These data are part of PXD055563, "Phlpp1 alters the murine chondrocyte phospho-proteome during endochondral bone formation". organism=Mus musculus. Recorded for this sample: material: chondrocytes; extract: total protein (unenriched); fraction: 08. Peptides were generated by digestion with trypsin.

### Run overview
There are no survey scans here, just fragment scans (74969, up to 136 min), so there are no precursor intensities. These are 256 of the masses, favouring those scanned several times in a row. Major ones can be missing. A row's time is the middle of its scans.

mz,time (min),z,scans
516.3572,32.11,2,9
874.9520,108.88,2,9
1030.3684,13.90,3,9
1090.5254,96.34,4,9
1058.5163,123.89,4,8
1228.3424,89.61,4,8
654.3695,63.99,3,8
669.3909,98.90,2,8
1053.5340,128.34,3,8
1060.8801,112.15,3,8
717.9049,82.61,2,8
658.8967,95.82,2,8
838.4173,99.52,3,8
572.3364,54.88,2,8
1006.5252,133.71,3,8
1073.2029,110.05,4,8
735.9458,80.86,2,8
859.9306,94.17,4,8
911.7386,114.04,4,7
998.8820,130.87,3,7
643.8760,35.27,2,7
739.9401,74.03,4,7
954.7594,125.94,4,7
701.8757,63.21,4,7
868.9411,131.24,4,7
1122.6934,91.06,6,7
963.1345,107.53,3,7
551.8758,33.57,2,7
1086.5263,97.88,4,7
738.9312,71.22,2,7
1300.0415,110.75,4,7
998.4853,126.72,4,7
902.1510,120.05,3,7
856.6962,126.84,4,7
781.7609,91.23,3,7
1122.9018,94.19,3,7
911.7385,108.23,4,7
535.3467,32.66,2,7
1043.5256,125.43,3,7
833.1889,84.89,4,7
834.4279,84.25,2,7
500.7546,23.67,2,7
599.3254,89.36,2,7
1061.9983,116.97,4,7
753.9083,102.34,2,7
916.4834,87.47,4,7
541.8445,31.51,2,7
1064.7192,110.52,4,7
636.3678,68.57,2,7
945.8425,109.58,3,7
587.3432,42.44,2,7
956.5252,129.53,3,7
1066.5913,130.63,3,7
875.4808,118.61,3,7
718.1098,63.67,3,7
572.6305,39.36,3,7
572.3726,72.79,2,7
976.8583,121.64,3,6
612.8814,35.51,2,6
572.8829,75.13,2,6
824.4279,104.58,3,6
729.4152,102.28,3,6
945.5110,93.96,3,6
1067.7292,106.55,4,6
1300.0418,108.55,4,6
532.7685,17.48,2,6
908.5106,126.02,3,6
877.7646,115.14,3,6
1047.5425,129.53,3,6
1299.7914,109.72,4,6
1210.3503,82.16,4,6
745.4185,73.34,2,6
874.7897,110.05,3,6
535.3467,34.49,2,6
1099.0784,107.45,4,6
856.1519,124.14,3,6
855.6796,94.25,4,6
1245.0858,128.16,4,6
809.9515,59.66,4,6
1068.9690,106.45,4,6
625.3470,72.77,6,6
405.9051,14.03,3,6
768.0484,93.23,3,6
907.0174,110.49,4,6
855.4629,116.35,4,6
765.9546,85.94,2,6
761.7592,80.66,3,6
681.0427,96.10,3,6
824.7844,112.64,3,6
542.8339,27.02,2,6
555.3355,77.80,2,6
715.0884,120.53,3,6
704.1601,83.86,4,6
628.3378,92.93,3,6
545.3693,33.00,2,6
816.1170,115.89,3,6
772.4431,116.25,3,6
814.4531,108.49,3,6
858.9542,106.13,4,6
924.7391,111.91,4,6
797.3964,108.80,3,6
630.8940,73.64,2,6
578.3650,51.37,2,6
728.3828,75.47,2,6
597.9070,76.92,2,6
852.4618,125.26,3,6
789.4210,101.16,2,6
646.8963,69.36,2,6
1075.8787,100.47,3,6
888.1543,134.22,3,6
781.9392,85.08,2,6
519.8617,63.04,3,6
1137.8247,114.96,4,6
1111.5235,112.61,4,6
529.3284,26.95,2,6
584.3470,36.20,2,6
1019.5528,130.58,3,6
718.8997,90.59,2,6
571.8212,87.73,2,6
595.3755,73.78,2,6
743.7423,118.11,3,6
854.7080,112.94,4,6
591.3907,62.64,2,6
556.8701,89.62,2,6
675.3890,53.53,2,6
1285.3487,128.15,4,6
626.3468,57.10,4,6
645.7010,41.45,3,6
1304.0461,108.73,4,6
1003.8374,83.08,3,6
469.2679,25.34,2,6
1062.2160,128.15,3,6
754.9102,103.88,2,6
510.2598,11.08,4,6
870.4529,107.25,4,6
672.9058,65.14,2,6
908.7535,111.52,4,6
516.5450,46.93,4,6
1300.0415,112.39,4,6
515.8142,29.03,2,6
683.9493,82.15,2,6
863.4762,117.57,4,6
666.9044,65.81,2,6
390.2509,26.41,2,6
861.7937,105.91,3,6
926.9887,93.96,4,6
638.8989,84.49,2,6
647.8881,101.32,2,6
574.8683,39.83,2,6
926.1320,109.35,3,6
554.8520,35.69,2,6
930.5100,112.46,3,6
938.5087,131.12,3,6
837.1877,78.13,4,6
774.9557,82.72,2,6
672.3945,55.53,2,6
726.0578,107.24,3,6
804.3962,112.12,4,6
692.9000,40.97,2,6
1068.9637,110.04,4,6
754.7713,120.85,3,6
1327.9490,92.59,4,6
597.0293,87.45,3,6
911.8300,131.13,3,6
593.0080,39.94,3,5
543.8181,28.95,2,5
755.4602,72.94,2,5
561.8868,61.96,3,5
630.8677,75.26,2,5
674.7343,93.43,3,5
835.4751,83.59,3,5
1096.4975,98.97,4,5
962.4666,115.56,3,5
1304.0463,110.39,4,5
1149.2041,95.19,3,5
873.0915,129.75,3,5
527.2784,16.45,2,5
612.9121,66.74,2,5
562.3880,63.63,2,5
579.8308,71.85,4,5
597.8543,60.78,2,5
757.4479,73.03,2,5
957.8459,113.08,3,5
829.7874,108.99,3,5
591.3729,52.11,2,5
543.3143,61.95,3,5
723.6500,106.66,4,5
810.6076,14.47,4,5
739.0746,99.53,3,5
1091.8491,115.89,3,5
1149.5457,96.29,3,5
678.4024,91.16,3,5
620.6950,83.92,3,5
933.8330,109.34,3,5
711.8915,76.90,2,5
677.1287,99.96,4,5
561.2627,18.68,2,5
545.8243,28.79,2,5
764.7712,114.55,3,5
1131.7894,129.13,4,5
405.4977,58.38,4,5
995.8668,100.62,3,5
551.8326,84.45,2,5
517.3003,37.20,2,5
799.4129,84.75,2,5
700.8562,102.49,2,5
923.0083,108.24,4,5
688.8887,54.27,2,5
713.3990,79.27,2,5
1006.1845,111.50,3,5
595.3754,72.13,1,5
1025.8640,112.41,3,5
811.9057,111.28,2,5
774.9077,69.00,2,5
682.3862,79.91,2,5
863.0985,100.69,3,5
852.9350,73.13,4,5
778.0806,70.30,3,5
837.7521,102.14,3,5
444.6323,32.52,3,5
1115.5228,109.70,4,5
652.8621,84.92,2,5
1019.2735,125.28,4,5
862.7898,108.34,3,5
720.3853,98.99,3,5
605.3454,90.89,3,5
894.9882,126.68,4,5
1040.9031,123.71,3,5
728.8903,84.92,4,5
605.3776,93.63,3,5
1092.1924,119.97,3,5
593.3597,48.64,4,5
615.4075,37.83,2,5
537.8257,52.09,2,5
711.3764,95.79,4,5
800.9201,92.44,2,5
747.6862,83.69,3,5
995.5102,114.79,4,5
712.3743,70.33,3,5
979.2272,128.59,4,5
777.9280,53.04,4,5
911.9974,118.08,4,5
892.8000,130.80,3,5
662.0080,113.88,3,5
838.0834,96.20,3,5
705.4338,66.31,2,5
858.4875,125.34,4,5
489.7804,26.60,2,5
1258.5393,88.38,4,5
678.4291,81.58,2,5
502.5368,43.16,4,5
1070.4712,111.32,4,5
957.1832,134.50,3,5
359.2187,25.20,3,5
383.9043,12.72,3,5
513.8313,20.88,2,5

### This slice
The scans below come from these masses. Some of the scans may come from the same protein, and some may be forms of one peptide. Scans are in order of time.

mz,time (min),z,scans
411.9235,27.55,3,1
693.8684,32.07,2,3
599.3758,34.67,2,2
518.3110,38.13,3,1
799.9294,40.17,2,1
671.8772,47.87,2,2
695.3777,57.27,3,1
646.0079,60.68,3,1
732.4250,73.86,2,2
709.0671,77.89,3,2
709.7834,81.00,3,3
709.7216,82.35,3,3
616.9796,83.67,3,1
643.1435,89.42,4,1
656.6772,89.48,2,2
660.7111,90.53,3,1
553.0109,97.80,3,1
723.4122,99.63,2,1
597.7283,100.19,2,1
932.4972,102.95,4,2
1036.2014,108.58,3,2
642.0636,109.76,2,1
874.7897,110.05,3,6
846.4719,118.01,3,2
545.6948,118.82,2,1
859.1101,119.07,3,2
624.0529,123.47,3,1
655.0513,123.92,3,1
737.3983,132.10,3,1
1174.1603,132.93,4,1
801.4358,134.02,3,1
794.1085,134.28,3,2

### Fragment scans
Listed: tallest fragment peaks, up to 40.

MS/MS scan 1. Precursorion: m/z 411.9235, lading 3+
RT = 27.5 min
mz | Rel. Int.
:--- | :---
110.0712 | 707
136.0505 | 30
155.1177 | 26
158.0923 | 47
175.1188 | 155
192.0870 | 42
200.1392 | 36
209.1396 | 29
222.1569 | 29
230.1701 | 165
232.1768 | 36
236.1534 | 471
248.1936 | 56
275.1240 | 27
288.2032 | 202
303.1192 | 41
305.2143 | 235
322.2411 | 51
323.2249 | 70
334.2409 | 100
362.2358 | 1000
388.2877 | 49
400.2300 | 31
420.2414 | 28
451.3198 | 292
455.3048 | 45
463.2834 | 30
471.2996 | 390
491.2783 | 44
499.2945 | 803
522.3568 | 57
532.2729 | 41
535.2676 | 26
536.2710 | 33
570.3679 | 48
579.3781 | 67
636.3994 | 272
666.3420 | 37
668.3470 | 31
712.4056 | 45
Call: (tmtpro)-GHVGGAK(tmtpro) [99%]
Source protein: Aladin (Aaas, P58742)
Peak identities: 110.0712 imm(H) | 305.2143 whole tag | 334.2409 a(1) | 362.2358 b(1) | 451.3198 y(1) | 471.2996 a(2) | 499.2945 b(2) | 522.3568 y(2) | 570.3679 a(3) | 579.3781 y(3) | 636.3994 y(4) | 712.4056 b(5)

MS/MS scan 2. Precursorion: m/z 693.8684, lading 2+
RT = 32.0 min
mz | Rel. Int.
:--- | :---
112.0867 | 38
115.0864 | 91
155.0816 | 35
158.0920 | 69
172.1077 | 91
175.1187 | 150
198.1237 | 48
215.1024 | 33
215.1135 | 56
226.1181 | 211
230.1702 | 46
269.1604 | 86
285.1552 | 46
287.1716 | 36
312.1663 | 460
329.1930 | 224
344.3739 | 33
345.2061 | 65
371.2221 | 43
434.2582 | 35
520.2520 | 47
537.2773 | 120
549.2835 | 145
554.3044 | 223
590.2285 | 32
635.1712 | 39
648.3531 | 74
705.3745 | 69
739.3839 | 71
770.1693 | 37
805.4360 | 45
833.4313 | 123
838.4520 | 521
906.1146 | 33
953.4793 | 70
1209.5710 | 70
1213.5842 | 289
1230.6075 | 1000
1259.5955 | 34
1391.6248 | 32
Call: (tmtpro)-EDVGQPQPGR [99%]
Source protein: Transgelin-2 (Tagln2, Q9WVA4)
Peak identities: 112.0867 imm(R-17) | 155.0816 internal PG | 158.0920 y(1)-17 | 175.1187 y(1) | 198.1237 internal QP-28 | 215.1024 internal DV | 215.1135 y(2)-17 | 226.1181 internal QP | 285.1552 internal VGQ | 312.1663 y(3)-17 | 329.1930 y(3) | 434.2582 b(1) | 537.2773 y(5)-17 | 549.2835 b(2) | 554.3044 y(5) | 648.3531 b(3) | 705.3745 b(4) | 739.3839 y(7) | 805.4360 a(5) | 833.4313 b(5) | 838.4520 y(8) | 953.4793 y(9)

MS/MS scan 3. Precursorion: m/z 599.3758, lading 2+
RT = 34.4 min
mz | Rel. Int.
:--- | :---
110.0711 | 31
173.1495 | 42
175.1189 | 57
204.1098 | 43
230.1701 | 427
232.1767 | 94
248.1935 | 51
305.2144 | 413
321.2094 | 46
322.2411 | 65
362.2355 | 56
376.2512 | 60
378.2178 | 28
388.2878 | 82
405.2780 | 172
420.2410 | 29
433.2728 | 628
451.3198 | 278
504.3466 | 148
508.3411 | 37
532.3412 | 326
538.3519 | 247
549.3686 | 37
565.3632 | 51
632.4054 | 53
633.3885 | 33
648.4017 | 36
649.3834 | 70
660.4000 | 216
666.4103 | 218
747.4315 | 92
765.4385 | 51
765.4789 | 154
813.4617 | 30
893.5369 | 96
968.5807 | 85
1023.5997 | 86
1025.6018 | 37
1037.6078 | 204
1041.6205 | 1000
Call: (tmtpro)-GAVSAGK(tmtpro) [90%]
Source protein: Ankyrin repeat and LEM domain-containing protein 1 (Ankle1, A8VU90)
Peak identities: 305.2144 whole tag | 362.2355 b(1) | 405.2780 a(2) | 433.2728 b(2) | 451.3198 y(1) | 504.3466 a(3) | 508.3411 y(2) | 532.3412 b(3) | 648.4017 y(4)-18 | 649.3834 y(4)-17 | 666.4103 y(4) | 747.4315 b(6) | 765.4789 y(5)

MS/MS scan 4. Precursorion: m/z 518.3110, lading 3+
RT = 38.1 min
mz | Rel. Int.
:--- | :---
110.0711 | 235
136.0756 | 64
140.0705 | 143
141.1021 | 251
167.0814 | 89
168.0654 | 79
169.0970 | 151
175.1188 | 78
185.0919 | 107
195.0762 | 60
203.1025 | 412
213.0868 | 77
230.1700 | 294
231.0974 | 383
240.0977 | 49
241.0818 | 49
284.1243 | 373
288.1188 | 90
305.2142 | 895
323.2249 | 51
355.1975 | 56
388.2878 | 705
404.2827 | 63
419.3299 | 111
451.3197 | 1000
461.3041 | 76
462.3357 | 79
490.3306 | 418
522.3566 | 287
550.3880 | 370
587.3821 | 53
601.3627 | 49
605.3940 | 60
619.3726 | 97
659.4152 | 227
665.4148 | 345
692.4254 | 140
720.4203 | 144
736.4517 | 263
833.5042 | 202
Call: TEGK(tmtpro)PADVK(tmtpro) [99%]
Source protein: Microtubule-associated protein 4 (Map4, P27546)
Peak identities: 203.1025 a(2) | 213.0868 b(2)-18 | 231.0974 b(2) | 284.1243 internal PAD | 288.1188 b(3) | 305.2142 whole tag | 451.3197 y(1) | 550.3880 y(2) | 587.3821 internal GK(tmtpro)P | 601.3627 internal EGK(tmtpro)-18 | 619.3726 internal EGK(tmtpro) | 665.4148 y(3) | 692.4254 a(4) | 720.4203 b(4) | 736.4517 y(4) | 833.5042 y(5)

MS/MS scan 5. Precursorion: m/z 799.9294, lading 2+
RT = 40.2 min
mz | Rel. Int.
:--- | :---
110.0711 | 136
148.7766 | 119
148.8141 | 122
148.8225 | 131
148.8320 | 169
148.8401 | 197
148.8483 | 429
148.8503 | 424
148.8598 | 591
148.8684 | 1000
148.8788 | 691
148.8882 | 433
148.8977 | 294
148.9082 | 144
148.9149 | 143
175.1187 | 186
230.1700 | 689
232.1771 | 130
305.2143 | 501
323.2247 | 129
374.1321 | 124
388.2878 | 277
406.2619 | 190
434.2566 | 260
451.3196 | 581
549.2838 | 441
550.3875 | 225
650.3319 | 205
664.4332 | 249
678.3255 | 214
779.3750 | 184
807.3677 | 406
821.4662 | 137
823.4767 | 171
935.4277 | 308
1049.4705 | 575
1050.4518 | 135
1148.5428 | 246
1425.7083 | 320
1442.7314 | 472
Call: (tmtpro)-EDEEQNVK(tmtpro) [99%]
Source protein: Coiled-coil domain-containing protein 93 (Ccdc93, Q7TQK5)
Peak identities: 305.2143 whole tag | 406.2619 a(1) | 434.2566 b(1) | 451.3196 y(1) | 549.2838 b(2) | 550.3875 y(2) | 650.3319 a(3) | 664.4332 y(3) | 678.3255 b(3) | 779.3750 a(4) | 807.3677 b(4) | 935.4277 b(5) | 1049.4705 b(6) | 1148.5428 b(7)

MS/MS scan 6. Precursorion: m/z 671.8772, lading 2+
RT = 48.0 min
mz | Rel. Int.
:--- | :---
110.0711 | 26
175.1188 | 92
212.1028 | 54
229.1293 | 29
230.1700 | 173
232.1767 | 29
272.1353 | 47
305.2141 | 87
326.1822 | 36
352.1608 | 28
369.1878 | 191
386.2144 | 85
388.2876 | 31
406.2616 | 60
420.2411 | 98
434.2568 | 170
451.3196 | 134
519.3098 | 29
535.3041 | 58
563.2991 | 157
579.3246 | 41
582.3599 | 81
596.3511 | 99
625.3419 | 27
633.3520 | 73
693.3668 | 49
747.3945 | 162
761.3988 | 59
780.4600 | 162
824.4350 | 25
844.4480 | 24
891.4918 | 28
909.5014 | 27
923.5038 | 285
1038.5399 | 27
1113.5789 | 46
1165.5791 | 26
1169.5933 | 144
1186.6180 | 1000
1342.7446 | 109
Call: (tmtpro)-DVNNPLPNR [90%]
Source protein: N-acetylgalactosaminyltransferase 7 (Galnt7, Q80VA0)
Peak identities: 175.1188 y(1) | 272.1353 y(2)-17 | 305.2141 whole tag | 369.1878 y(3)-17 | 386.2144 y(3) | 420.2411 b(1) | 519.3098 b(2) | 579.3246 y(5)-17 | 596.3511 y(5) | 633.3520 b(3) | 693.3668 y(6)-17 | 747.3945 b(4) | 824.4350 y(7) | 844.4480 b(5) | 923.5038 y(8) | 1342.7446 precursor

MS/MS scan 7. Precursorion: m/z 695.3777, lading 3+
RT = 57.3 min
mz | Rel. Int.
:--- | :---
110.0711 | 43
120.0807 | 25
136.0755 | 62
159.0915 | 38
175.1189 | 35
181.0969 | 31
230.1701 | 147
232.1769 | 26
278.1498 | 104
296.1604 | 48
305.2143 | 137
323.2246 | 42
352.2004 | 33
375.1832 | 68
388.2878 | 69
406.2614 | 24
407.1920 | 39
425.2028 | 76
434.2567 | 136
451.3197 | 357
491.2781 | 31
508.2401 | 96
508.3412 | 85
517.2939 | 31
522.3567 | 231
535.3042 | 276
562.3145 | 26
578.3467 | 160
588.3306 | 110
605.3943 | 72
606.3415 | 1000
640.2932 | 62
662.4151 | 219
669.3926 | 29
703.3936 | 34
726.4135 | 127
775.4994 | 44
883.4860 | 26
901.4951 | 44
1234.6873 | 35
Call: (tmtpro)-ETAPPTETNLGM(ox)AK(tmtpro) [99%]
Source protein: Microtubule-associated protein 4 (Map4, P27546)
Peak identities: 278.1498 internal PPT-18 | 296.1604 internal PPT | 305.2143 whole tag | 406.2614 a(1) | 425.2028 internal PPTE | 434.2567 b(1) | 451.3197 y(1) | 517.2939 b(2)-18 | 522.3567 y(2) | 535.3042 b(2) | 578.3467 a(3) | 588.3306 b(3)-18 | 605.3943 y(3)-64 | 606.3415 b(3) | 640.2932 internal PPTETN | 662.4151 y(4)-64 | 669.3926 y(3) | 703.3936 b(4) | 726.4135 y(4) | 775.4994 y(5)-64 | 883.4860 b(6)-18 | 901.4951 b(6)

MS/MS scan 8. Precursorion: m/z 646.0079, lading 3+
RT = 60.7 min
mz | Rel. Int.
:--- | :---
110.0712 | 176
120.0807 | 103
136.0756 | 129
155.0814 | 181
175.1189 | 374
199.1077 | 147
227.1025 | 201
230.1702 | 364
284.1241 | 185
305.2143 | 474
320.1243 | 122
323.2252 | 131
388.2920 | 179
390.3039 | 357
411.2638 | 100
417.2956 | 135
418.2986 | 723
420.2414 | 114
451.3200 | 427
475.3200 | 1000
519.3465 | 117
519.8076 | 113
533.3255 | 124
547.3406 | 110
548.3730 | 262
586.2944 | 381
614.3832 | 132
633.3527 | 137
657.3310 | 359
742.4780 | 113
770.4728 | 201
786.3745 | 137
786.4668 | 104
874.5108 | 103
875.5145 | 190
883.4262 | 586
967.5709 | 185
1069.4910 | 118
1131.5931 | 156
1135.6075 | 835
Call: (tmtpro)-LGPPTPGEPEAPAQDR [99%]
Source protein: Zinc finger protein 385A (Znf385a, Q8VD12)
Peak identities: 155.0814 internal GP | 175.1189 y(1) | 199.1077 internal PT | 227.1025 internal EP | 284.1241 internal PGE | 305.2143 whole tag | 390.3039 a(1) | 418.2986 b(1) | 475.3200 b(2) | 586.2944 y(5) | 657.3310 y(6) | 742.4780 a(5) | 770.4728 b(5) | 786.3745 y(7) | 883.4262 y(8) | 1069.4910 y(10)

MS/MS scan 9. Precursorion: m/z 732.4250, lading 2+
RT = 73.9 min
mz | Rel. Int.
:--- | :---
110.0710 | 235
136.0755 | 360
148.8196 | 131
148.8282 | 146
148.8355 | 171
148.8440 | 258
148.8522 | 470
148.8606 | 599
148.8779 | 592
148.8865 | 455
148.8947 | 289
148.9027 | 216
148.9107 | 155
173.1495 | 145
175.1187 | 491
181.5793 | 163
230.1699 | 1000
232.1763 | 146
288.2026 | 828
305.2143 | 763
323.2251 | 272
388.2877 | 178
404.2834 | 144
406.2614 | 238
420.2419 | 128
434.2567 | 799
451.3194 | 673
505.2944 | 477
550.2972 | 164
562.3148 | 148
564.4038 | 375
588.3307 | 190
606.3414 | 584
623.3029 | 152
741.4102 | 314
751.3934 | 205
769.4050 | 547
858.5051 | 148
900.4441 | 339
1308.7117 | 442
Call: (tmtpro)-EATYMLK(tmtpro) [99%]
Source protein: Ephexin-1 (Ngef, Q8CHT1)
Peak identities: 136.0755 imm(Y) | 305.2143 whole tag | 406.2614 a(1) | 434.2567 b(1) | 451.3194 y(1) | 505.2944 b(2) | 564.4038 y(2) | 588.3307 b(3)-18 | 606.3414 b(3) | 741.4102 a(4) | 751.3934 b(4)-18 | 769.4050 b(4) | 858.5051 y(4) | 900.4441 b(5)

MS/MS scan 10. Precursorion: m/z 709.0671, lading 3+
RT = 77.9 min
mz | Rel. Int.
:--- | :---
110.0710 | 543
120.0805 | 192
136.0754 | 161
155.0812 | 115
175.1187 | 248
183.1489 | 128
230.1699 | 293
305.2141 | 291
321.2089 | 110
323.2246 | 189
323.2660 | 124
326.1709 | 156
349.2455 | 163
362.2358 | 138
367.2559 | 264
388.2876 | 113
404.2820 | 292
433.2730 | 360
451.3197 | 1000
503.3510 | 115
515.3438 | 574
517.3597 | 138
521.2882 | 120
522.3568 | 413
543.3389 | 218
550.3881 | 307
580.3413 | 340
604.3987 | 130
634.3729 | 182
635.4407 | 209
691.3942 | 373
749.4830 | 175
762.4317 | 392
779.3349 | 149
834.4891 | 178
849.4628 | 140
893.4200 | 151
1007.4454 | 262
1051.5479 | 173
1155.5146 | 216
Call: (tmtpro)-GAFQTGQGPLDAQVK(tmtpro) [99%]
Source protein: Dual E2 ubiquitin-conjugating enzyme/E3 ubiquitin-protein ligase BIRC6 (Birc6, O88738)
Peak identities: 120.0805 imm(F) | 305.2141 whole tag | 326.1709 internal PLD | 362.2358 b(1) | 433.2730 b(2) | 451.3197 y(1) | 550.3881 y(2) | 580.3413 b(3) | 749.4830 y(4) | 1051.5479 b(8)

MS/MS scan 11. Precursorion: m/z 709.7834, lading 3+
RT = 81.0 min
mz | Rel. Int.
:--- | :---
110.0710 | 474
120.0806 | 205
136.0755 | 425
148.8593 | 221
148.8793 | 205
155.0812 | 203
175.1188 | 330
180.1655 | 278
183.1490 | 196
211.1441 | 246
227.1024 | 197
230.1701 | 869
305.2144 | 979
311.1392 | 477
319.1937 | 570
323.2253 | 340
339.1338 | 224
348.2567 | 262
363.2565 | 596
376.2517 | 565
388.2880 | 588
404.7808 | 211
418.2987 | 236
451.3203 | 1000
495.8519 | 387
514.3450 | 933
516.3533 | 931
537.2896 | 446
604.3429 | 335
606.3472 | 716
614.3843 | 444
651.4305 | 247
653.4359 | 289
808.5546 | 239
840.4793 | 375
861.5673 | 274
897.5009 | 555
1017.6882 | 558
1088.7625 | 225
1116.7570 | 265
Call: (tmtpro)-AK(tmtpro)PLVLGPEYK(tmtpro) [99%]
Source protein: N-acetylgalactosaminyltransferase 7 (Galnt7, Q80VA0)
Peak identities: 136.0755 imm(Y) | 305.2144 whole tag | 348.2567 a(1) | 376.2517 b(1) | 404.7808 b(2)^2 | 451.3203 y(1) | 614.3843 y(2) | 808.5546 b(2) | 840.4793 y(4) | 897.5009 y(5)

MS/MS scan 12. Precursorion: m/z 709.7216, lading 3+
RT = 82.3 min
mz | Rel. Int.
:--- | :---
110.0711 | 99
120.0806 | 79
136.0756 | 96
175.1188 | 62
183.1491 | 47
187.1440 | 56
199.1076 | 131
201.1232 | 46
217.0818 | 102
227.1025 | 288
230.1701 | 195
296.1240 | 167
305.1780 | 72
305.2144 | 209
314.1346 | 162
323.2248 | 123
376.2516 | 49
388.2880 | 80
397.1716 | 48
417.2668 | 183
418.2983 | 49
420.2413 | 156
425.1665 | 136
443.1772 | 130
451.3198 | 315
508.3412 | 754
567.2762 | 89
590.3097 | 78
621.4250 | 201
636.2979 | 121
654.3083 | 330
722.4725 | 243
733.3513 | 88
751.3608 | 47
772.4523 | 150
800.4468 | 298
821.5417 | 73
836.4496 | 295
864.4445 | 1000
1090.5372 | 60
Call: (tmtpro)-DM(ox)SPLPESEVTLGK(tmtpro) [99%]
Source protein: Microtubule-associated protein 4 (Map4, P27546)
Peak identities: 199.1076 internal PE-28 | 201.1232 internal VT | 217.0818 internal ES | 227.1025 internal PE | 296.1240 internal PES-18 | 305.2144 whole tag | 314.1346 internal PES | 420.2413 b(1) | 443.1772 internal PESE | 451.3198 y(1) | 508.3412 y(2) | 567.2762 b(2) | 590.3097 b(3)-64 | 621.4250 y(3) | 636.2979 b(3)-18 | 654.3083 b(3) | 722.4725 y(4) | 733.3513 b(4)-18 | 751.3608 b(4) | 800.4468 b(5)-64 | 821.5417 y(5) | 836.4496 a(5) | 864.4445 b(5) | 1090.5372 b(7)

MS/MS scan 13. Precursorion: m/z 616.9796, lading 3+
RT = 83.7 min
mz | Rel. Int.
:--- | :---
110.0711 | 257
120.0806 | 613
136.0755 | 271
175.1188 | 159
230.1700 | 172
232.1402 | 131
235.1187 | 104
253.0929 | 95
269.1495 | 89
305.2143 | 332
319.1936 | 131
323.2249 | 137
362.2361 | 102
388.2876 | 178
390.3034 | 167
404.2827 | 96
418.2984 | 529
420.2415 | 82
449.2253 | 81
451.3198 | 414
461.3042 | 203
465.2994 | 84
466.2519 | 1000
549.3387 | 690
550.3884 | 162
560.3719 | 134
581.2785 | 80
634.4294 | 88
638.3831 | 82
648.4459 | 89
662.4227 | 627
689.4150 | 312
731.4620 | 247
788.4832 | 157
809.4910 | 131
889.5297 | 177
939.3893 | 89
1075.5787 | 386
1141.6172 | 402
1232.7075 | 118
Call: (tmtpro)-IMLFTNEDDPHGR [99%]
Source protein: X-ray repair cross-complementing protein 6 (Xrcc6, P23475)
Peak identities: 110.0711 imm(H) | 120.0806 imm(F) | 175.1188 y(1) | 232.1402 y(2) | 235.1187 internal PH | 305.2143 whole tag | 390.3034 a(1) | 418.2984 b(1) | 449.2253 y(4)-17 | 466.2519 y(4) | 549.3387 b(2) | 581.2785 y(5) | 634.4294 a(3) | 662.4227 b(3) | 809.4910 b(4) | 939.3893 y(8)

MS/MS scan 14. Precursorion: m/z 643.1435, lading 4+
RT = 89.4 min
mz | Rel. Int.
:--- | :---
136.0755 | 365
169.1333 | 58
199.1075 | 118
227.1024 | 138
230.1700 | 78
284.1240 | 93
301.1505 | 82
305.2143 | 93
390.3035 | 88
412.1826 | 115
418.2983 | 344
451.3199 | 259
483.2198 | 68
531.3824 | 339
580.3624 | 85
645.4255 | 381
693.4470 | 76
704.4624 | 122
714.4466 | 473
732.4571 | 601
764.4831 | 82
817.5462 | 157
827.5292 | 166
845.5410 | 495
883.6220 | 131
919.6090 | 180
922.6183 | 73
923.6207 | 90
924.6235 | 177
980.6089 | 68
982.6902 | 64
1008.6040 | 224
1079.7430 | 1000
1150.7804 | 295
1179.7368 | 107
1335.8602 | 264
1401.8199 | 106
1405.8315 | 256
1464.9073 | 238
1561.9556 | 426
Call: (tmtpro)-LINSLYPEGQAPVK(tmtpro)K(tmtpro) [99%]
Source protein: Transgelin-2 (Tagln2, Q9WVA4)
Peak identities: 136.0755 imm(Y) | 199.1075 internal PE-28 | 227.1024 internal PE | 284.1240 internal PEG | 305.2143 whole tag | 390.3035 a(1) | 412.1826 internal PEGQ | 418.2983 b(1) | 451.3199 y(1) | 483.2198 internal PEGQA | 531.3824 b(2) | 645.4255 b(3) | 704.4624 a(4) | 714.4466 b(4)-18 | 732.4571 b(4) | 817.5462 a(5) | 827.5292 b(5)-18 | 845.5410 b(5) | 883.6220 y(2) | 980.6089 a(6) | 982.6902 y(3) | 1008.6040 b(6) | 1079.7430 y(4) | 1150.7804 y(5) | 1335.8602 y(7) | 1464.9073 y(8) | 1561.9556 y(9)

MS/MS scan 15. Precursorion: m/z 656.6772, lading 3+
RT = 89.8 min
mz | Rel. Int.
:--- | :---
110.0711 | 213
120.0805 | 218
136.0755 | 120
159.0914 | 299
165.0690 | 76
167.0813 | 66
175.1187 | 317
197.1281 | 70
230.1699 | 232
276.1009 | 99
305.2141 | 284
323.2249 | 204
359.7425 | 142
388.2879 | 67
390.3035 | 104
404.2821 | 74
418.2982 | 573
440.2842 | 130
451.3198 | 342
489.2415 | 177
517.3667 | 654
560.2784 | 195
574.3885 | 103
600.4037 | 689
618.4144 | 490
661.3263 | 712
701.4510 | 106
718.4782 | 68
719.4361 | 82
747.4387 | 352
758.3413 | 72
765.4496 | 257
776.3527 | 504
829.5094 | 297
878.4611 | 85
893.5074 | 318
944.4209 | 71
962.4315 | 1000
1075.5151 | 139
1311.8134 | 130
Call: (tmtpro)-LVTM(ox)QIWDTAGQER [99%]
Source protein: Ras-related protein Rab-7a (Rab7a, P51150)
Peak identities: 159.0914 imm(W) | 175.1187 y(1) | 276.1009 internal M(ox)Q | 305.2141 whole tag | 390.3035 a(1) | 418.2982 b(1) | 489.2415 y(4) | 517.3667 b(2) | 560.2784 y(5) | 600.4037 b(3)-18 | 618.4144 b(3) | 661.3263 y(6) | 701.4510 b(4)-64 | 747.4387 b(4)-18 | 758.3413 y(7)-18 | 765.4496 b(4) | 776.3527 y(7) | 829.5094 b(5)-64 | 893.5074 b(5) | 944.4209 y(8)-18 | 962.4315 y(8) | 1075.5151 y(9)

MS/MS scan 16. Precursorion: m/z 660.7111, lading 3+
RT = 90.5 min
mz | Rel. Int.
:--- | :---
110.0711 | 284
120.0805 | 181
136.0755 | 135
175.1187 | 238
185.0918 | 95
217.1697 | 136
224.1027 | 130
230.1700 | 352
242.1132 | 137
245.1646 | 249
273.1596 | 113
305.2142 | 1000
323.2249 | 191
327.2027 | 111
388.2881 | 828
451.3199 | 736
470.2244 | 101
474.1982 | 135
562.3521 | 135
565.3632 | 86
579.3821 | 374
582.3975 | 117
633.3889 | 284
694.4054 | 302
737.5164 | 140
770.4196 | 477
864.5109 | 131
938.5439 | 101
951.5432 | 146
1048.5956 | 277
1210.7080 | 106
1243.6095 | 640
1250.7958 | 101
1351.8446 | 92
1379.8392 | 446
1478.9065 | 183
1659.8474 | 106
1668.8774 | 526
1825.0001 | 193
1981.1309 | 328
Call: (tmtpro)-K(tmtpro)PGGFDVSVFYR [90%]
Source protein: X-ray repair cross-complementing protein 6 (Xrcc6, P23475)
Peak identities: 120.0805 imm(F) | 136.0755 imm(Y) | 175.1187 y(1) | 305.2142 whole tag | 737.5164 b(1) | 770.4196 y(6) | 1210.7080 b(6) | 1243.6095 y(11)

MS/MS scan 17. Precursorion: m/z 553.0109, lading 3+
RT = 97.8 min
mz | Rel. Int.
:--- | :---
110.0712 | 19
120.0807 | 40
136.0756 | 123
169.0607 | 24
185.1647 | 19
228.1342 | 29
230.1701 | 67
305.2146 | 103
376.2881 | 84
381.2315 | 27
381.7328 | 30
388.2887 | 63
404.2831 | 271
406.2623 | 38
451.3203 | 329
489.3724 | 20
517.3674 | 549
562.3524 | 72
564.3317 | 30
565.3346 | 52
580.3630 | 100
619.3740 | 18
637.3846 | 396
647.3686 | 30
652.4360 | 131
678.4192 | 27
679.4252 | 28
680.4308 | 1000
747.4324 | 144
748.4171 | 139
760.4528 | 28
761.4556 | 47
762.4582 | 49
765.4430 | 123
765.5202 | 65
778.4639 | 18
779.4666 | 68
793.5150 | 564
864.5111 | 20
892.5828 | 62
Call: (tmtpro)-VLYLVQGEK(tmtpro) [99%]
Source protein: Dynactin subunit 4 (Dctn4, Q8CBY8)
Peak identities: 136.0756 imm(Y) | 228.1342 internal VQ | 305.2146 whole tag | 376.2881 a(1) | 404.2831 b(1) | 451.3203 y(1) | 489.3724 a(2) | 517.3674 b(2) | 562.3524 y(2)-18 | 580.3630 y(2) | 619.3740 y(3)-18 | 637.3846 y(3) | 652.4360 a(3) | 680.4308 b(3) | 747.4324 y(4)-18 | 748.4171 y(4)-17 | 765.4430 y(4) | 765.5202 a(4) | 793.5150 b(4) | 864.5111 y(5) | 892.5828 b(5)

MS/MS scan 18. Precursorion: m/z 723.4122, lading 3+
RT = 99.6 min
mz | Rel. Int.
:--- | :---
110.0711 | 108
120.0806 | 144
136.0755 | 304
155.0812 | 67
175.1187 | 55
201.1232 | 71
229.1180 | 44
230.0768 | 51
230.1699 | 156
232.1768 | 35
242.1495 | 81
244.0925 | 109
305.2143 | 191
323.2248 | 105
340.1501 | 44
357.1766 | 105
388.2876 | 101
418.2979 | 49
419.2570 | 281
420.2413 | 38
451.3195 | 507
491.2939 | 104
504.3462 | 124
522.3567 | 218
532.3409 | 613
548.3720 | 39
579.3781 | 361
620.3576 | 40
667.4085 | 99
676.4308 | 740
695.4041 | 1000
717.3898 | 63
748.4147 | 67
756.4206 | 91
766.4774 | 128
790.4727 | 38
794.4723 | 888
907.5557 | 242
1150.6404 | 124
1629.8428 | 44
Call: (tmtpro)-NIYVLQDLDNPGAK(tmtpro) [99%]
Source protein: X-ray repair cross-complementing protein 6 (Xrcc6, P23475)
Peak identities: 136.0755 imm(Y) | 155.0812 internal PG | 201.1232 internal DL-28 | 229.1180 internal DL | 230.0768 internal DN | 242.1495 internal LQ | 244.0925 internal QD | 305.2143 whole tag | 357.1766 internal LQD | 419.2570 b(1) | 451.3195 y(1) | 504.3462 a(2) | 522.3567 y(2) | 532.3409 b(2) | 579.3781 y(3) | 667.4085 a(3) | 676.4308 y(4) | 695.4041 b(3) | 766.4774 a(4) | 790.4727 y(5) | 794.4723 b(4) | 907.5557 b(5) | 1150.6404 b(7) | 1629.8428 b(12)-17

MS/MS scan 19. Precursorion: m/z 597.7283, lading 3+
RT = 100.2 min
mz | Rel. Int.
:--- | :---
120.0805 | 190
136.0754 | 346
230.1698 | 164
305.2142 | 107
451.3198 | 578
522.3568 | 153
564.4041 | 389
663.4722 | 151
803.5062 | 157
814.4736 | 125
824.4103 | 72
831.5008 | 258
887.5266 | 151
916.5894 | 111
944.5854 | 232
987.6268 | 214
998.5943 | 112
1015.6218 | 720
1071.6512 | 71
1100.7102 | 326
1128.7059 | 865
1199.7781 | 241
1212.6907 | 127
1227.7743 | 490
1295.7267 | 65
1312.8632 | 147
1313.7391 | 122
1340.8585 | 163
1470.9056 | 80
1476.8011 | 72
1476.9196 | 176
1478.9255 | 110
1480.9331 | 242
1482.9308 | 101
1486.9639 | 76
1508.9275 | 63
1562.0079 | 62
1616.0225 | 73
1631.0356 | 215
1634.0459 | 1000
Call: (tmtpro)-RLQELALVLK(tmtpro) [99%]
Source protein: Transmembrane protein 120A (Tmem120a, Q8C1E7)
Peak identities: 305.2142 whole tag | 451.3198 y(1) | 564.4041 y(2) | 663.4722 y(3) | 803.5062 a(4) | 814.4736 b(4)-17 | 831.5008 b(4) | 916.5894 a(5) | 944.5854 b(5) | 987.6268 a(6) | 998.5943 b(6)-17 | 1015.6218 b(6) | 1100.7102 a(7) | 1128.7059 b(7) | 1199.7781 y(8)-18 | 1227.7743 b(8) | 1312.8632 y(9)-18 | 1340.8585 b(9)

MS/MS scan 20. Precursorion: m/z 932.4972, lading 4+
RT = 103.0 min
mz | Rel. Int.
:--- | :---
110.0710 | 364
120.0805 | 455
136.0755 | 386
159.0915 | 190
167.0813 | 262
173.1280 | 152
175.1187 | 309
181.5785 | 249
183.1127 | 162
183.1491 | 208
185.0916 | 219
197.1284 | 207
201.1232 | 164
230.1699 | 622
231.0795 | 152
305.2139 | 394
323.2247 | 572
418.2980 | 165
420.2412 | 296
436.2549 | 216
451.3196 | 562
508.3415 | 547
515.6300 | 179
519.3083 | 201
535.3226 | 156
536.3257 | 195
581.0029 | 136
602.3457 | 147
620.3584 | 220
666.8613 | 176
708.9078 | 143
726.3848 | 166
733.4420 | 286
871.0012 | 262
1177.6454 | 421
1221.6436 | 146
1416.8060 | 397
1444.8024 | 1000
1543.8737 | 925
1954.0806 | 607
Call: (tmtpro)-DVTLPLEAERPLVTDM(ox)TPSLETEM(ox)TLGK(tmtpro) [90%]
Source protein: Microtubule-associated protein 4 (Map4, P27546)
Peak identities: 305.2139 whole tag | 420.2412 b(1) | 451.3196 y(1) | 508.3415 y(2) | 519.3083 b(2) | 602.3457 b(3)-18 | 620.3584 b(3) | 733.4420 b(4) | 1954.0806 b(15)

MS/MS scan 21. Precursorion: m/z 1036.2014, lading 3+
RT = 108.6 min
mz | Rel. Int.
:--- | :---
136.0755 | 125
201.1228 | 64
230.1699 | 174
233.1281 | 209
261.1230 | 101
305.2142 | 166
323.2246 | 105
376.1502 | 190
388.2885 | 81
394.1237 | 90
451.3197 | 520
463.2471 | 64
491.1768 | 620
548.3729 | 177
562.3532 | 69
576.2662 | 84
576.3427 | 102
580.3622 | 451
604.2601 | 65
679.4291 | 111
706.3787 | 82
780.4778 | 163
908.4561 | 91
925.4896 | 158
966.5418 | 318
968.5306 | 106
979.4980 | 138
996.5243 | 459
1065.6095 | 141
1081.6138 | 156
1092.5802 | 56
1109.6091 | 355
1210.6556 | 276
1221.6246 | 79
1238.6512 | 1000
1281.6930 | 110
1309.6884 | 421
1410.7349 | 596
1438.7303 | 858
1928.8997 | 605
Call: (tmtpro)-RDFMAALEAEPYDDIVGETVEK(tmtpro) [99%]
Source protein: Microtubule-associated protein 4 (Map4, P27546)
Peak identities: 136.0755 imm(Y) | 201.1228 internal TV | 233.1281 internal PY-28 | 261.1230 internal PY | 305.2142 whole tag | 376.1502 internal PYD | 394.1237 internal YDD | 451.3197 y(1) | 463.2471 b(5)^2 | 491.1768 internal PYDD | 562.3532 y(2)-18 | 576.3427 b(2) | 580.3622 y(2) | 604.2601 internal PYDDI | 679.4291 y(3) | 706.3787 b(3)-17 | 780.4778 y(4) | 908.4561 b(5)-17 | 925.4896 b(5) | 966.5418 y(6) | 968.5306 a(6) | 979.4980 b(6)-17 | 996.5243 b(6) | 1065.6095 y(7) | 1081.6138 a(7) | 1092.5802 b(7)-17 | 1109.6091 b(7) | 1210.6556 a(8) | 1221.6246 b(8)-17 | 1238.6512 b(8) | 1281.6930 a(9) | 1309.6884 b(9) | 1410.7349 a(10) | 1438.7303 b(10) | 1928.8997 b(14)

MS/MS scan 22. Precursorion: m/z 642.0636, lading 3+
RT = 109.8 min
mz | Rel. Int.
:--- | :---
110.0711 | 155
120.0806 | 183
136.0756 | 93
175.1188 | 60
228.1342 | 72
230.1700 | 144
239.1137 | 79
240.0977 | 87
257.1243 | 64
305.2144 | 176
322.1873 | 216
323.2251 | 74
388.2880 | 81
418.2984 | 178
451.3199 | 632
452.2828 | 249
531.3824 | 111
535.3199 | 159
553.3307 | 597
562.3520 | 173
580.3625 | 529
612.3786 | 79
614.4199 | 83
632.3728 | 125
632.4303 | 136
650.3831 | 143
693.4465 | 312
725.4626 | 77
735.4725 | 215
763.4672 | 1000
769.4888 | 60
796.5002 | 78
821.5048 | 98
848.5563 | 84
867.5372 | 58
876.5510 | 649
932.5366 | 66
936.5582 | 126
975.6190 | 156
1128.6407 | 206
Call: (tmtpro)-FTPILVQQLEK(tmtpro) [99%]
Source protein: Thioredoxin reductase 3 (Txnrd3, Q99MD6)
Peak identities: 120.0806 imm(F) | 228.1342 internal VQ | 257.1243 internal QQ | 305.2144 whole tag | 451.3199 y(1) | 452.2828 b(1) | 535.3199 b(2)-18 | 553.3307 b(2) | 562.3520 y(2)-18 | 580.3625 y(2) | 632.3728 b(3)-18 | 650.3831 b(3) | 693.4465 y(3) | 735.4725 a(4) | 763.4672 b(4) | 821.5048 y(4) | 848.5563 a(5) | 876.5510 b(5) | 932.5366 y(5)-17 | 975.6190 b(6)

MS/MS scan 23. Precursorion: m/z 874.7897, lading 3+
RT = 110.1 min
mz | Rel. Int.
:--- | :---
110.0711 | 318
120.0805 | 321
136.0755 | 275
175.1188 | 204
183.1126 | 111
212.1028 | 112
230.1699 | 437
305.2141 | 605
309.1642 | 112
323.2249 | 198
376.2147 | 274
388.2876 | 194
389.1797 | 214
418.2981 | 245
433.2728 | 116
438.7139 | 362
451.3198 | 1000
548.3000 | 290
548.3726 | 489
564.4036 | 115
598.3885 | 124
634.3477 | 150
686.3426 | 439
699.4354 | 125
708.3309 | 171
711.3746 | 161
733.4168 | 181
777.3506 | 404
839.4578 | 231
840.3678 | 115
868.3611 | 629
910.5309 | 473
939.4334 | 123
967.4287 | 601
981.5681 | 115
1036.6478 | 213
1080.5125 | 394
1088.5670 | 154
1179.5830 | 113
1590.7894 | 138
Call: (tmtpro)-GADC(cam)C(cam)VLVFDVTAPNTFK(tmtpro) [99%]
Source protein: Ras-related protein Rab-7a (Rab7a, P51150)
Peak identities: 120.0805 imm(F) | 212.1028 internal PN | 305.2141 whole tag | 433.2728 b(2) | 451.3198 y(1) | 548.3000 b(3) | 598.3885 y(2) | 699.4354 y(3) | 708.3309 b(4) | 840.3678 a(5) | 868.3611 b(5) | 910.5309 y(5) | 939.4334 a(6) | 967.4287 b(6) | 981.5681 y(6) | 1080.5125 b(7) | 1179.5830 b(8)

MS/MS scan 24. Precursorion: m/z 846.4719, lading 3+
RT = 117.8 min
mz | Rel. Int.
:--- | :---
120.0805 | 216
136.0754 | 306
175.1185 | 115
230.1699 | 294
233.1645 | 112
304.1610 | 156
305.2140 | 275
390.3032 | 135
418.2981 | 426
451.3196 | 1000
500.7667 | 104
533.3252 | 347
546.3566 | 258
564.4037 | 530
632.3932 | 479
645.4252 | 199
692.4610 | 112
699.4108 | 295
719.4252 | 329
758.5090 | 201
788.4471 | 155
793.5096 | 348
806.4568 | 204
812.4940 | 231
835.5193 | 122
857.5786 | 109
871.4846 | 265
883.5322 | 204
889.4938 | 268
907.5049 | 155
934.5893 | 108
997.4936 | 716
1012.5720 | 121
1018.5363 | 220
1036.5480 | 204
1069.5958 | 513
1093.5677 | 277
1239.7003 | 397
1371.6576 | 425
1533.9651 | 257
Call: (tmtpro)-IDVSSTEGYDLFITQLK(tmtpro) [99%]
Source protein: Dual E2 ubiquitin-conjugating enzyme/E3 ubiquitin-protein ligase BIRC6 (Birc6, O88738)
Peak identities: 120.0805 imm(F) | 136.0754 imm(Y) | 305.2140 whole tag | 390.3032 a(1) | 418.2981 b(1) | 451.3196 y(1) | 533.3252 b(2) | 564.4037 y(2) | 632.3932 b(3) | 692.4610 y(3) | 719.4252 b(4) | 788.4471 b(5)-18 | 793.5096 y(4) | 806.4568 b(5) | 889.4938 b(6)-18 | 907.5049 b(6) | 1018.5363 b(7)-18 | 1036.5480 b(7) | 1093.5677 b(8) | 1371.6576 b(10)

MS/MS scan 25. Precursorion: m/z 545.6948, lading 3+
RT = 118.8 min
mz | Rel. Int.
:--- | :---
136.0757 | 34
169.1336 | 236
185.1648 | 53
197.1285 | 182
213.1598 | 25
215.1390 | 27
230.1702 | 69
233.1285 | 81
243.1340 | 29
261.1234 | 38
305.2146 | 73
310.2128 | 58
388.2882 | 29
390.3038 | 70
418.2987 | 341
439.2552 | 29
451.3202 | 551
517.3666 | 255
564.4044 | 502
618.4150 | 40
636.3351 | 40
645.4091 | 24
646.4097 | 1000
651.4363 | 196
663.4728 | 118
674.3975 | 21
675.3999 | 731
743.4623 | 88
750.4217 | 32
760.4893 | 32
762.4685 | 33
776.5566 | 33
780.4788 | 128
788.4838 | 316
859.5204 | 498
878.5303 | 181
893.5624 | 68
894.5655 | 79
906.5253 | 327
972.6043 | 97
Compared with scan 19, the neutral mass is about 156.10 Da lighter. The peaks in common include that scan's y(1), y(2) and y(3). Moved by the same mass: scan 19's b(4) to 675.3999 (b(3) here), b(5) to 788.4838 (b(4) here), b(6) to 859.5204 (b(5) here), b(7) to 972.6043 (b(6) here).
Call: (tmtpro)-LQELALVLK(tmtpro) [99%]
Source protein: Transmembrane protein 120A (Tmem120a, Q8C1E7)
Peak identities: 185.1648 internal LV-28 | 213.1598 internal LV | 215.1390 internal EL-28 | 243.1340 internal EL | 305.2146 whole tag | 390.3038 a(1) | 418.2987 b(1) | 451.3202 y(1) | 564.4044 y(2) | 663.4728 y(3) | 675.3999 b(3) | 760.4893 a(4) | 776.5566 y(4) | 788.4838 b(4) | 859.5204 b(5) | 972.6043 b(6)

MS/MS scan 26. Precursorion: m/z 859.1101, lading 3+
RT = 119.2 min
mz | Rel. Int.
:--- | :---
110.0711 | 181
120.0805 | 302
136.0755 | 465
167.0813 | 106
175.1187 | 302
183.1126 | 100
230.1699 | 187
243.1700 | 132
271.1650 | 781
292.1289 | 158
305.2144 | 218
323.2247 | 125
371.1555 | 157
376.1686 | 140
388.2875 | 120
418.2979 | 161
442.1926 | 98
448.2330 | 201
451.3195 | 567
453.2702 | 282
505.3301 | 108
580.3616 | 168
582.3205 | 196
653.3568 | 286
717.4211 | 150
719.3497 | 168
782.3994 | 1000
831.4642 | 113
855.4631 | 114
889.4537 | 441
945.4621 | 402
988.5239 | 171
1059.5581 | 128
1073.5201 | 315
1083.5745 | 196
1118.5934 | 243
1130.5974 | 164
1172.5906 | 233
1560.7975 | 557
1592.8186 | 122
Call: (tmtpro)-NYAEYQVC(cam)LAAVGLVGDLC(cam)R [90%]
Source protein: Importin subunit beta-1 (Kpnb1, P70168)
Peak identities: 136.0755 imm(Y) | 175.1187 y(1) | 292.1289 internal YQ | 305.2144 whole tag | 448.2330 y(3) | 582.3205 b(2) | 653.3568 b(3) | 719.3497 y(6) | 782.3994 b(4) | 889.4537 y(8) | 945.4621 b(5) | 988.5239 y(9) | 1059.5581 y(10) | 1073.5201 b(6) | 1130.5974 y(11) | 1172.5906 b(7)

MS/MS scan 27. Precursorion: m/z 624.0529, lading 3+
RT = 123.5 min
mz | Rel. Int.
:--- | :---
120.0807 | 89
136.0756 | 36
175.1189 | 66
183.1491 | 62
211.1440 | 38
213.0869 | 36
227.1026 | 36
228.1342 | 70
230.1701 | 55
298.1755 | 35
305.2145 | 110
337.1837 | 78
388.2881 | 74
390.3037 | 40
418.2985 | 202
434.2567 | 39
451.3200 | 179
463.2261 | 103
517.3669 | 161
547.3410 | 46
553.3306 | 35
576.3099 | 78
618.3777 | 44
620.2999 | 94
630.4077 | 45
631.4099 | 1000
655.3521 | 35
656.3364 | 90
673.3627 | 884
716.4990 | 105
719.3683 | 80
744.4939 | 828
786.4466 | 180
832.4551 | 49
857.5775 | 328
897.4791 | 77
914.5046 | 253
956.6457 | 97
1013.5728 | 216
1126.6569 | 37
Call: (tmtpro)-LVNILVQLPLSSNR [99%]
Source protein: Dual E2 ubiquitin-conjugating enzyme/E3 ubiquitin-protein ligase BIRC6 (Birc6, O88738)
Peak identities: 175.1189 y(1) | 183.1491 internal LP-28 | 211.1440 internal LP | 228.1342 internal NI | 298.1755 internal PLS | 305.2145 whole tag | 337.1837 y(6)^2 | 390.3037 a(1) | 418.2985 b(1) | 463.2261 y(4) | 517.3669 b(2) | 576.3099 y(5) | 618.3777 precursor-17^3 | 631.4099 b(3) | 655.3521 y(6)-18 | 656.3364 y(6)-17 | 673.3627 y(6) | 716.4990 a(4) | 744.4939 b(4) | 786.4466 y(7) | 857.5775 b(5) | 897.4791 y(8)-17 | 914.5046 y(8) | 956.6457 b(6) | 1013.5728 y(9) | 1126.6569 y(10)

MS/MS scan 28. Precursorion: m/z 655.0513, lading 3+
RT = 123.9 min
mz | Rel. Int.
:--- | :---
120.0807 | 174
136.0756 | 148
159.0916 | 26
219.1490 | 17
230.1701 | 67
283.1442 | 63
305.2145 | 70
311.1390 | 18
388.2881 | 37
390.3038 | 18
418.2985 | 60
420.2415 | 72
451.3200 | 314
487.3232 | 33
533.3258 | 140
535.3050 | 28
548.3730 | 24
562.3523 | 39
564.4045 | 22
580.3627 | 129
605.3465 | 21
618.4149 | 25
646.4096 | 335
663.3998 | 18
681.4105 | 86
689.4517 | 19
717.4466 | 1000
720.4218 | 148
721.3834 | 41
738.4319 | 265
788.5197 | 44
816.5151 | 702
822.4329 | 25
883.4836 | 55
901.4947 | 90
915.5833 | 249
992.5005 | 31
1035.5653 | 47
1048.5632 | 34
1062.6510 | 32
Call: (tmtpro)-DLLAVVFYGTEK(tmtpro) [99%]
Source protein: X-ray repair cross-complementing protein 6 (Xrcc6, P23475)
Peak identities: 120.0807 imm(F) | 136.0756 imm(Y) | 283.1442 internal FY-28 | 305.2145 whole tag | 311.1390 internal FY | 420.2415 b(1) | 451.3200 y(1) | 533.3258 b(2) | 562.3523 y(2)-18 | 580.3627 y(2) | 618.4149 a(3) | 646.4096 b(3) | 663.3998 y(3)-18 | 681.4105 y(3) | 689.4517 a(4) | 717.4466 b(4) | 720.4218 y(4)-18 | 738.4319 y(4) | 788.5197 a(5) | 816.5151 b(5) | 883.4836 y(5)-18 | 901.4947 y(5) | 915.5833 b(6) | 1048.5632 y(6) | 1062.6510 b(7)

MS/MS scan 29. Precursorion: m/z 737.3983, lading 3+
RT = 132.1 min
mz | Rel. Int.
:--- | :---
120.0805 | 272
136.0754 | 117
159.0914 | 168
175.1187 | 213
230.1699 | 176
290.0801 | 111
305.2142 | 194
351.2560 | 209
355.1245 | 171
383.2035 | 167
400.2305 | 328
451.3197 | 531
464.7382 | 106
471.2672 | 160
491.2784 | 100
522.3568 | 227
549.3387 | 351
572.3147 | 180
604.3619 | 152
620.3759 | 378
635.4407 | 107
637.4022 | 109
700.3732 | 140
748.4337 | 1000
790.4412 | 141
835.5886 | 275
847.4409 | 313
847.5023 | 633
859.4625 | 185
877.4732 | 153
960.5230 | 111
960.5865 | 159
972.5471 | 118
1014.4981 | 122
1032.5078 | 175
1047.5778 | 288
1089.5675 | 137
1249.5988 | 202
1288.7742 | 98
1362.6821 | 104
Call: (tmtpro)-LMAQVLC(cam)ELFQTAPQR as its M+1 isotope [99%]
Source protein: Dual E2 ubiquitin-conjugating enzyme/E3 ubiquitin-protein ligase BIRC6 (Birc6, O88738)
Peak identities: 120.0805 imm(F) | 175.1187 y(1) | 290.0801 internal C(cam)E | 305.2142 whole tag | 383.2035 y(3)-17 | 400.2305 y(3) | 471.2672 y(4) | 549.3387 b(2) | 572.3147 y(5) | 620.3759 b(3) | 700.3732 y(6) | 748.4337 b(4) | 847.4409 y(7) | 847.5023 b(5) | 960.5230 y(8) | 960.5865 b(6) | 1089.5675 y(9) | 1249.5988 y(10) | 1362.6821 y(11)

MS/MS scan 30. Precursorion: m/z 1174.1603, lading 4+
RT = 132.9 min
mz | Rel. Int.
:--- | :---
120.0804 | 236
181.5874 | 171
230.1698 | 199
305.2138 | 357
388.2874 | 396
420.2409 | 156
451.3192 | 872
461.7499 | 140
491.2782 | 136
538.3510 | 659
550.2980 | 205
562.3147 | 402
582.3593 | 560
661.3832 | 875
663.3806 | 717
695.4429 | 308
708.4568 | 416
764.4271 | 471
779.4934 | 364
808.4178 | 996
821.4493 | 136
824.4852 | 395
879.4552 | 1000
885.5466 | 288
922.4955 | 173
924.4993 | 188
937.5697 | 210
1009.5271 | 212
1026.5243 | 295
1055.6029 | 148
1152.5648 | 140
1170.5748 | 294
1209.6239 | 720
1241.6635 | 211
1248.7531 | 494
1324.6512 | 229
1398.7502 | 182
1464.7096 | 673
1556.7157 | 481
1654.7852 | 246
Call: (tmtpro)-DAAVM(ox)AFGSILEGPEPNQLK(tmtpro)PLVIQAMPTLIELMK(tmtpro) [90%]
Source protein: Importin subunit beta-1 (Kpnb1, P70168)
Peak identities: 120.0804 imm(F) | 305.2138 whole tag | 420.2409 b(1) | 451.3192 y(1) | 491.2782 b(2) | 562.3147 b(3) | 582.3593 y(2) | 661.3832 b(4) | 695.4429 y(3) | 808.4178 b(5) | 824.4852 y(4) | 879.4552 b(6) | 885.5466 internal PNQLK(tmtpro) | 937.5697 y(5) | 1026.5243 b(7) | 1152.5648 b(9)-18 | 1170.5748 b(9) | 1248.7531 y(8)

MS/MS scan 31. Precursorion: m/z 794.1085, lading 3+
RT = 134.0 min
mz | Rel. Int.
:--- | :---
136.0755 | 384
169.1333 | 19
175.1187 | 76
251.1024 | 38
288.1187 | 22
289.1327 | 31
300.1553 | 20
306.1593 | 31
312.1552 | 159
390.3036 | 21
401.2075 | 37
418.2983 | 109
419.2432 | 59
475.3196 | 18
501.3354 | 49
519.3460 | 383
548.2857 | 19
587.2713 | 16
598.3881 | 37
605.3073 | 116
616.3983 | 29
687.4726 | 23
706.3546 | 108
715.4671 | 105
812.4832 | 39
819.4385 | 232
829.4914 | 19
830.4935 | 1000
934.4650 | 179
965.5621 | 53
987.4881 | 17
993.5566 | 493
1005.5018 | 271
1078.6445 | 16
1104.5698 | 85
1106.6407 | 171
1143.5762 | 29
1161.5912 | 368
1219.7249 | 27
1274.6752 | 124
Call: (tmtpro)-LTPVDYLLGVADLTGELMR [99%]
Source protein: Translin-associated protein X (Tsnax, Q9QZE7)
Peak identities: 136.0755 imm(Y) | 175.1187 y(1) | 288.1187 internal TGE | 289.1327 y(2)-17 | 300.1553 internal ADL | 306.1593 y(2) | 312.1552 internal PVD | 390.3036 a(1) | 418.2983 b(1) | 419.2432 y(3) | 501.3354 b(2)-18 | 519.3460 b(2) | 548.2857 y(4) | 598.3881 b(3)-18 | 605.3073 y(5) | 616.3983 b(3) | 687.4726 a(4) | 706.3546 y(6) | 715.4671 b(4) | 812.4832 b(5)-18 | 819.4385 y(7) | 830.4935 b(5) | 934.4650 y(8) | 965.5621 a(6) | 987.4881 y(9)-18 | 993.5566 b(6) | 1005.5018 y(9) | 1078.6445 a(7) | 1104.5698 y(10) | 1106.6407 b(7) | 1143.5762 y(11)-18 | 1161.5912 y(11) | 1219.7249 b(8) | 1274.6752 y(12)

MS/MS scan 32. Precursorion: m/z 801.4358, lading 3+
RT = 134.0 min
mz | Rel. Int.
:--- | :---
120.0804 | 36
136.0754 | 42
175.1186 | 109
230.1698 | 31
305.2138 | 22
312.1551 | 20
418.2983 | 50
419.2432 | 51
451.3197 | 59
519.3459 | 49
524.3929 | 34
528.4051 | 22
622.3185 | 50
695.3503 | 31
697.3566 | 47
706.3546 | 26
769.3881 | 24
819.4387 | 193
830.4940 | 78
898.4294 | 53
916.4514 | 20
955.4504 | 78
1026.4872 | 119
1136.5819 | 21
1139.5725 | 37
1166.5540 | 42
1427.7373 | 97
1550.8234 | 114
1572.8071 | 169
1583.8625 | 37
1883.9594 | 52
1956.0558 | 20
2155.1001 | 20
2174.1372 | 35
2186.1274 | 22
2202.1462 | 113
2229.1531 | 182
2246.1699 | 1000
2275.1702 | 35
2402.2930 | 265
Call: (tmtpro)-LTPVDYLLGVADLTGELMR with a sodium ion in place of a proton (+21.982 Da) (unlocalised) [40%]
Source protein: Translin-associated protein X (Tsnax, Q9QZE7), if the peptide is right
Peak identities: 136.0754 imm(Y) | 175.1186 y(1) | 305.2138 whole tag | 418.2983 b(1) | 419.2432 y(3) | 519.3459 b(2) | 706.3546 y(6) | 819.4387 y(7) | 916.4514 y(8)-18 | 1550.8234 y(14) | 1583.8625 b(12) | 1883.9594 y(17) | 2402.2930 precursor

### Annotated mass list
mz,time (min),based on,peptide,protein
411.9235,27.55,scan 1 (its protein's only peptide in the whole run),(tmtpro)-GHVGGAK(tmtpro),Aaas (rests on one peptide)
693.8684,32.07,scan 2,(tmtpro)-EDVGQPQPGR,Tagln2
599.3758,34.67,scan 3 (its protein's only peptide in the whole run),(tmtpro)-GAVSAGK(tmtpro),Ankle1 (rests on one peptide)
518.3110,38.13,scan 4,TEGK(tmtpro)PADVK(tmtpro),Map4
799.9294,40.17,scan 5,(tmtpro)-EDEEQNVK(tmtpro),Ccdc93
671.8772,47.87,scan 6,(tmtpro)-DVNNPLPNR,Galnt7
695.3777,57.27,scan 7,(tmtpro)-ETAPPTETNLGM(ox)AK(tmtpro),Map4
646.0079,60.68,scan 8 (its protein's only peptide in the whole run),(tmtpro)-LGPPTPGEPEAPAQDR,Znf385a (rests on one peptide)
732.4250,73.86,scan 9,(tmtpro)-EATYMLK(tmtpro),Ngef
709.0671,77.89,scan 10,(tmtpro)-GAFQTGQGPLDAQVK(tmtpro),Birc6
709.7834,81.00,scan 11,(tmtpro)-AK(tmtpro)PLVLGPEYK(tmtpro),Galnt7
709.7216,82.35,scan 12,(tmtpro)-DM(ox)SPLPESEVTLGK(tmtpro),Map4
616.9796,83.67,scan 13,(tmtpro)-IMLFTNEDDPHGR,Xrcc6
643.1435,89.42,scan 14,(tmtpro)-LINSLYPEGQAPVK(tmtpro)K(tmtpro),Tagln2
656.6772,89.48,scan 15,(tmtpro)-LVTM(ox)QIWDTAGQER,Rab7a
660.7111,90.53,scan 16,(tmtpro)-K(tmtpro)PGGFDVSVFYR,Xrcc6
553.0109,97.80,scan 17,(tmtpro)-VLYLVQGEK(tmtpro),Dctn4
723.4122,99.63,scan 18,(tmtpro)-NIYVLQDLDNPGAK(tmtpro),Xrcc6
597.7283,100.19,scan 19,(tmtpro)-RLQELALVLK(tmtpro),Tmem120a
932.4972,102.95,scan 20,(tmtpro)-DVTLPLEAERPLVTDM(ox)TPSLETEM(ox)TLGK(tmtpro),Map4
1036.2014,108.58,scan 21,(tmtpro)-RDFMAALEAEPYDDIVGETVEK(tmtpro),Map4
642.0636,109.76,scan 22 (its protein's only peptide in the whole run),(tmtpro)-FTPILVQQLEK(tmtpro),Txnrd3 (rests on one peptide)
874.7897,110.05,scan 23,(tmtpro)-GADC(cam)C(cam)VLVFDVTAPNTFK(tmtpro),Rab7a
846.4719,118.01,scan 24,(tmtpro)-IDVSSTEGYDLFITQLK(tmtpro),Birc6
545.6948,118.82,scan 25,(tmtpro)-LQELALVLK(tmtpro),Tmem120a
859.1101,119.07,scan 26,(tmtpro)-NYAEYQVC(cam)LAAVGLVGDLC(cam)R,Kpnb1
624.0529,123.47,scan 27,(tmtpro)-LVNILVQLPLSSNR,Birc6
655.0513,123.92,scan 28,(tmtpro)-DLLAVVFYGTEK(tmtpro),Xrcc6
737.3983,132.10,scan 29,(tmtpro)-LMAQVLC(cam)ELFQTAPQR as its M+1 isotope,Birc6
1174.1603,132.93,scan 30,(tmtpro)-DAAVM(ox)AFGSILEGPEPNQLK(tmtpro)PLVIQAMPTLIELMK(tmtpro),Kpnb1
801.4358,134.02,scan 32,(tmtpro)-LTPVDYLLGVADLTGELMR + a sodium ion in place of a proton (+21.982 Da) (site open) (only a guess),"Tsnax, if the peptide is right"
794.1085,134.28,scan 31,(tmtpro)-LTPVDYLLGVADLTGELMR,Tsnax

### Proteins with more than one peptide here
- Scans 2 and 14: 2 peptides of Transgelin-2 (Tagln2, Q9WVA4). These scans cover residues 40-49 and 65-79 of its 199 residues.
- Scans 4, 7, 12, 20 and 21: 5 peptides of Microtubule-associated protein 4 (Map4, P27546). These scans cover residues 23-44, 431-486 and 812-820 of its 1125 residues.
- Scans 6 and 11: 2 peptides of N-acetylgalactosaminyltransferase 7 (Galnt7, Q80VA0). These scans cover residues 46-54 and 153-163 of its 657 residues.
- Scans 10, 24, 27 and 29: 4 peptides of Dual E2 ubiquitin-conjugating enzyme/E3 ubiquitin-protein ligase BIRC6 (Birc6, O88738). These scans cover residues 184-200, 2847-2861, 2948-2961 and 3803-3818 of its 4882 residues.
- Scans 13, 16, 18 and 28: 4 peptides of X-ray repair cross-complementing protein 6 (Xrcc6, P23475). These scans cover residues 79-90, 99-112, 164-176 and 205-216 of its 608 residues.
- Scans 15 and 23: 2 peptides of Ras-related protein Rab-7a (Rab7a, P51150). These scans cover residues 56-69 and 80-97 of its 207 residues.
- Scans 19 and 25: 2 peptides of Transmembrane protein 120A (Tmem120a, Q8C1E7). These scans cover residues 57-66 of its 343 residues.
- Scans 26 and 30: 2 peptides of Importin subunit beta-1 (Kpnb1, P70168). These scans cover residues 384-418 and 660-679 of its 876 residues.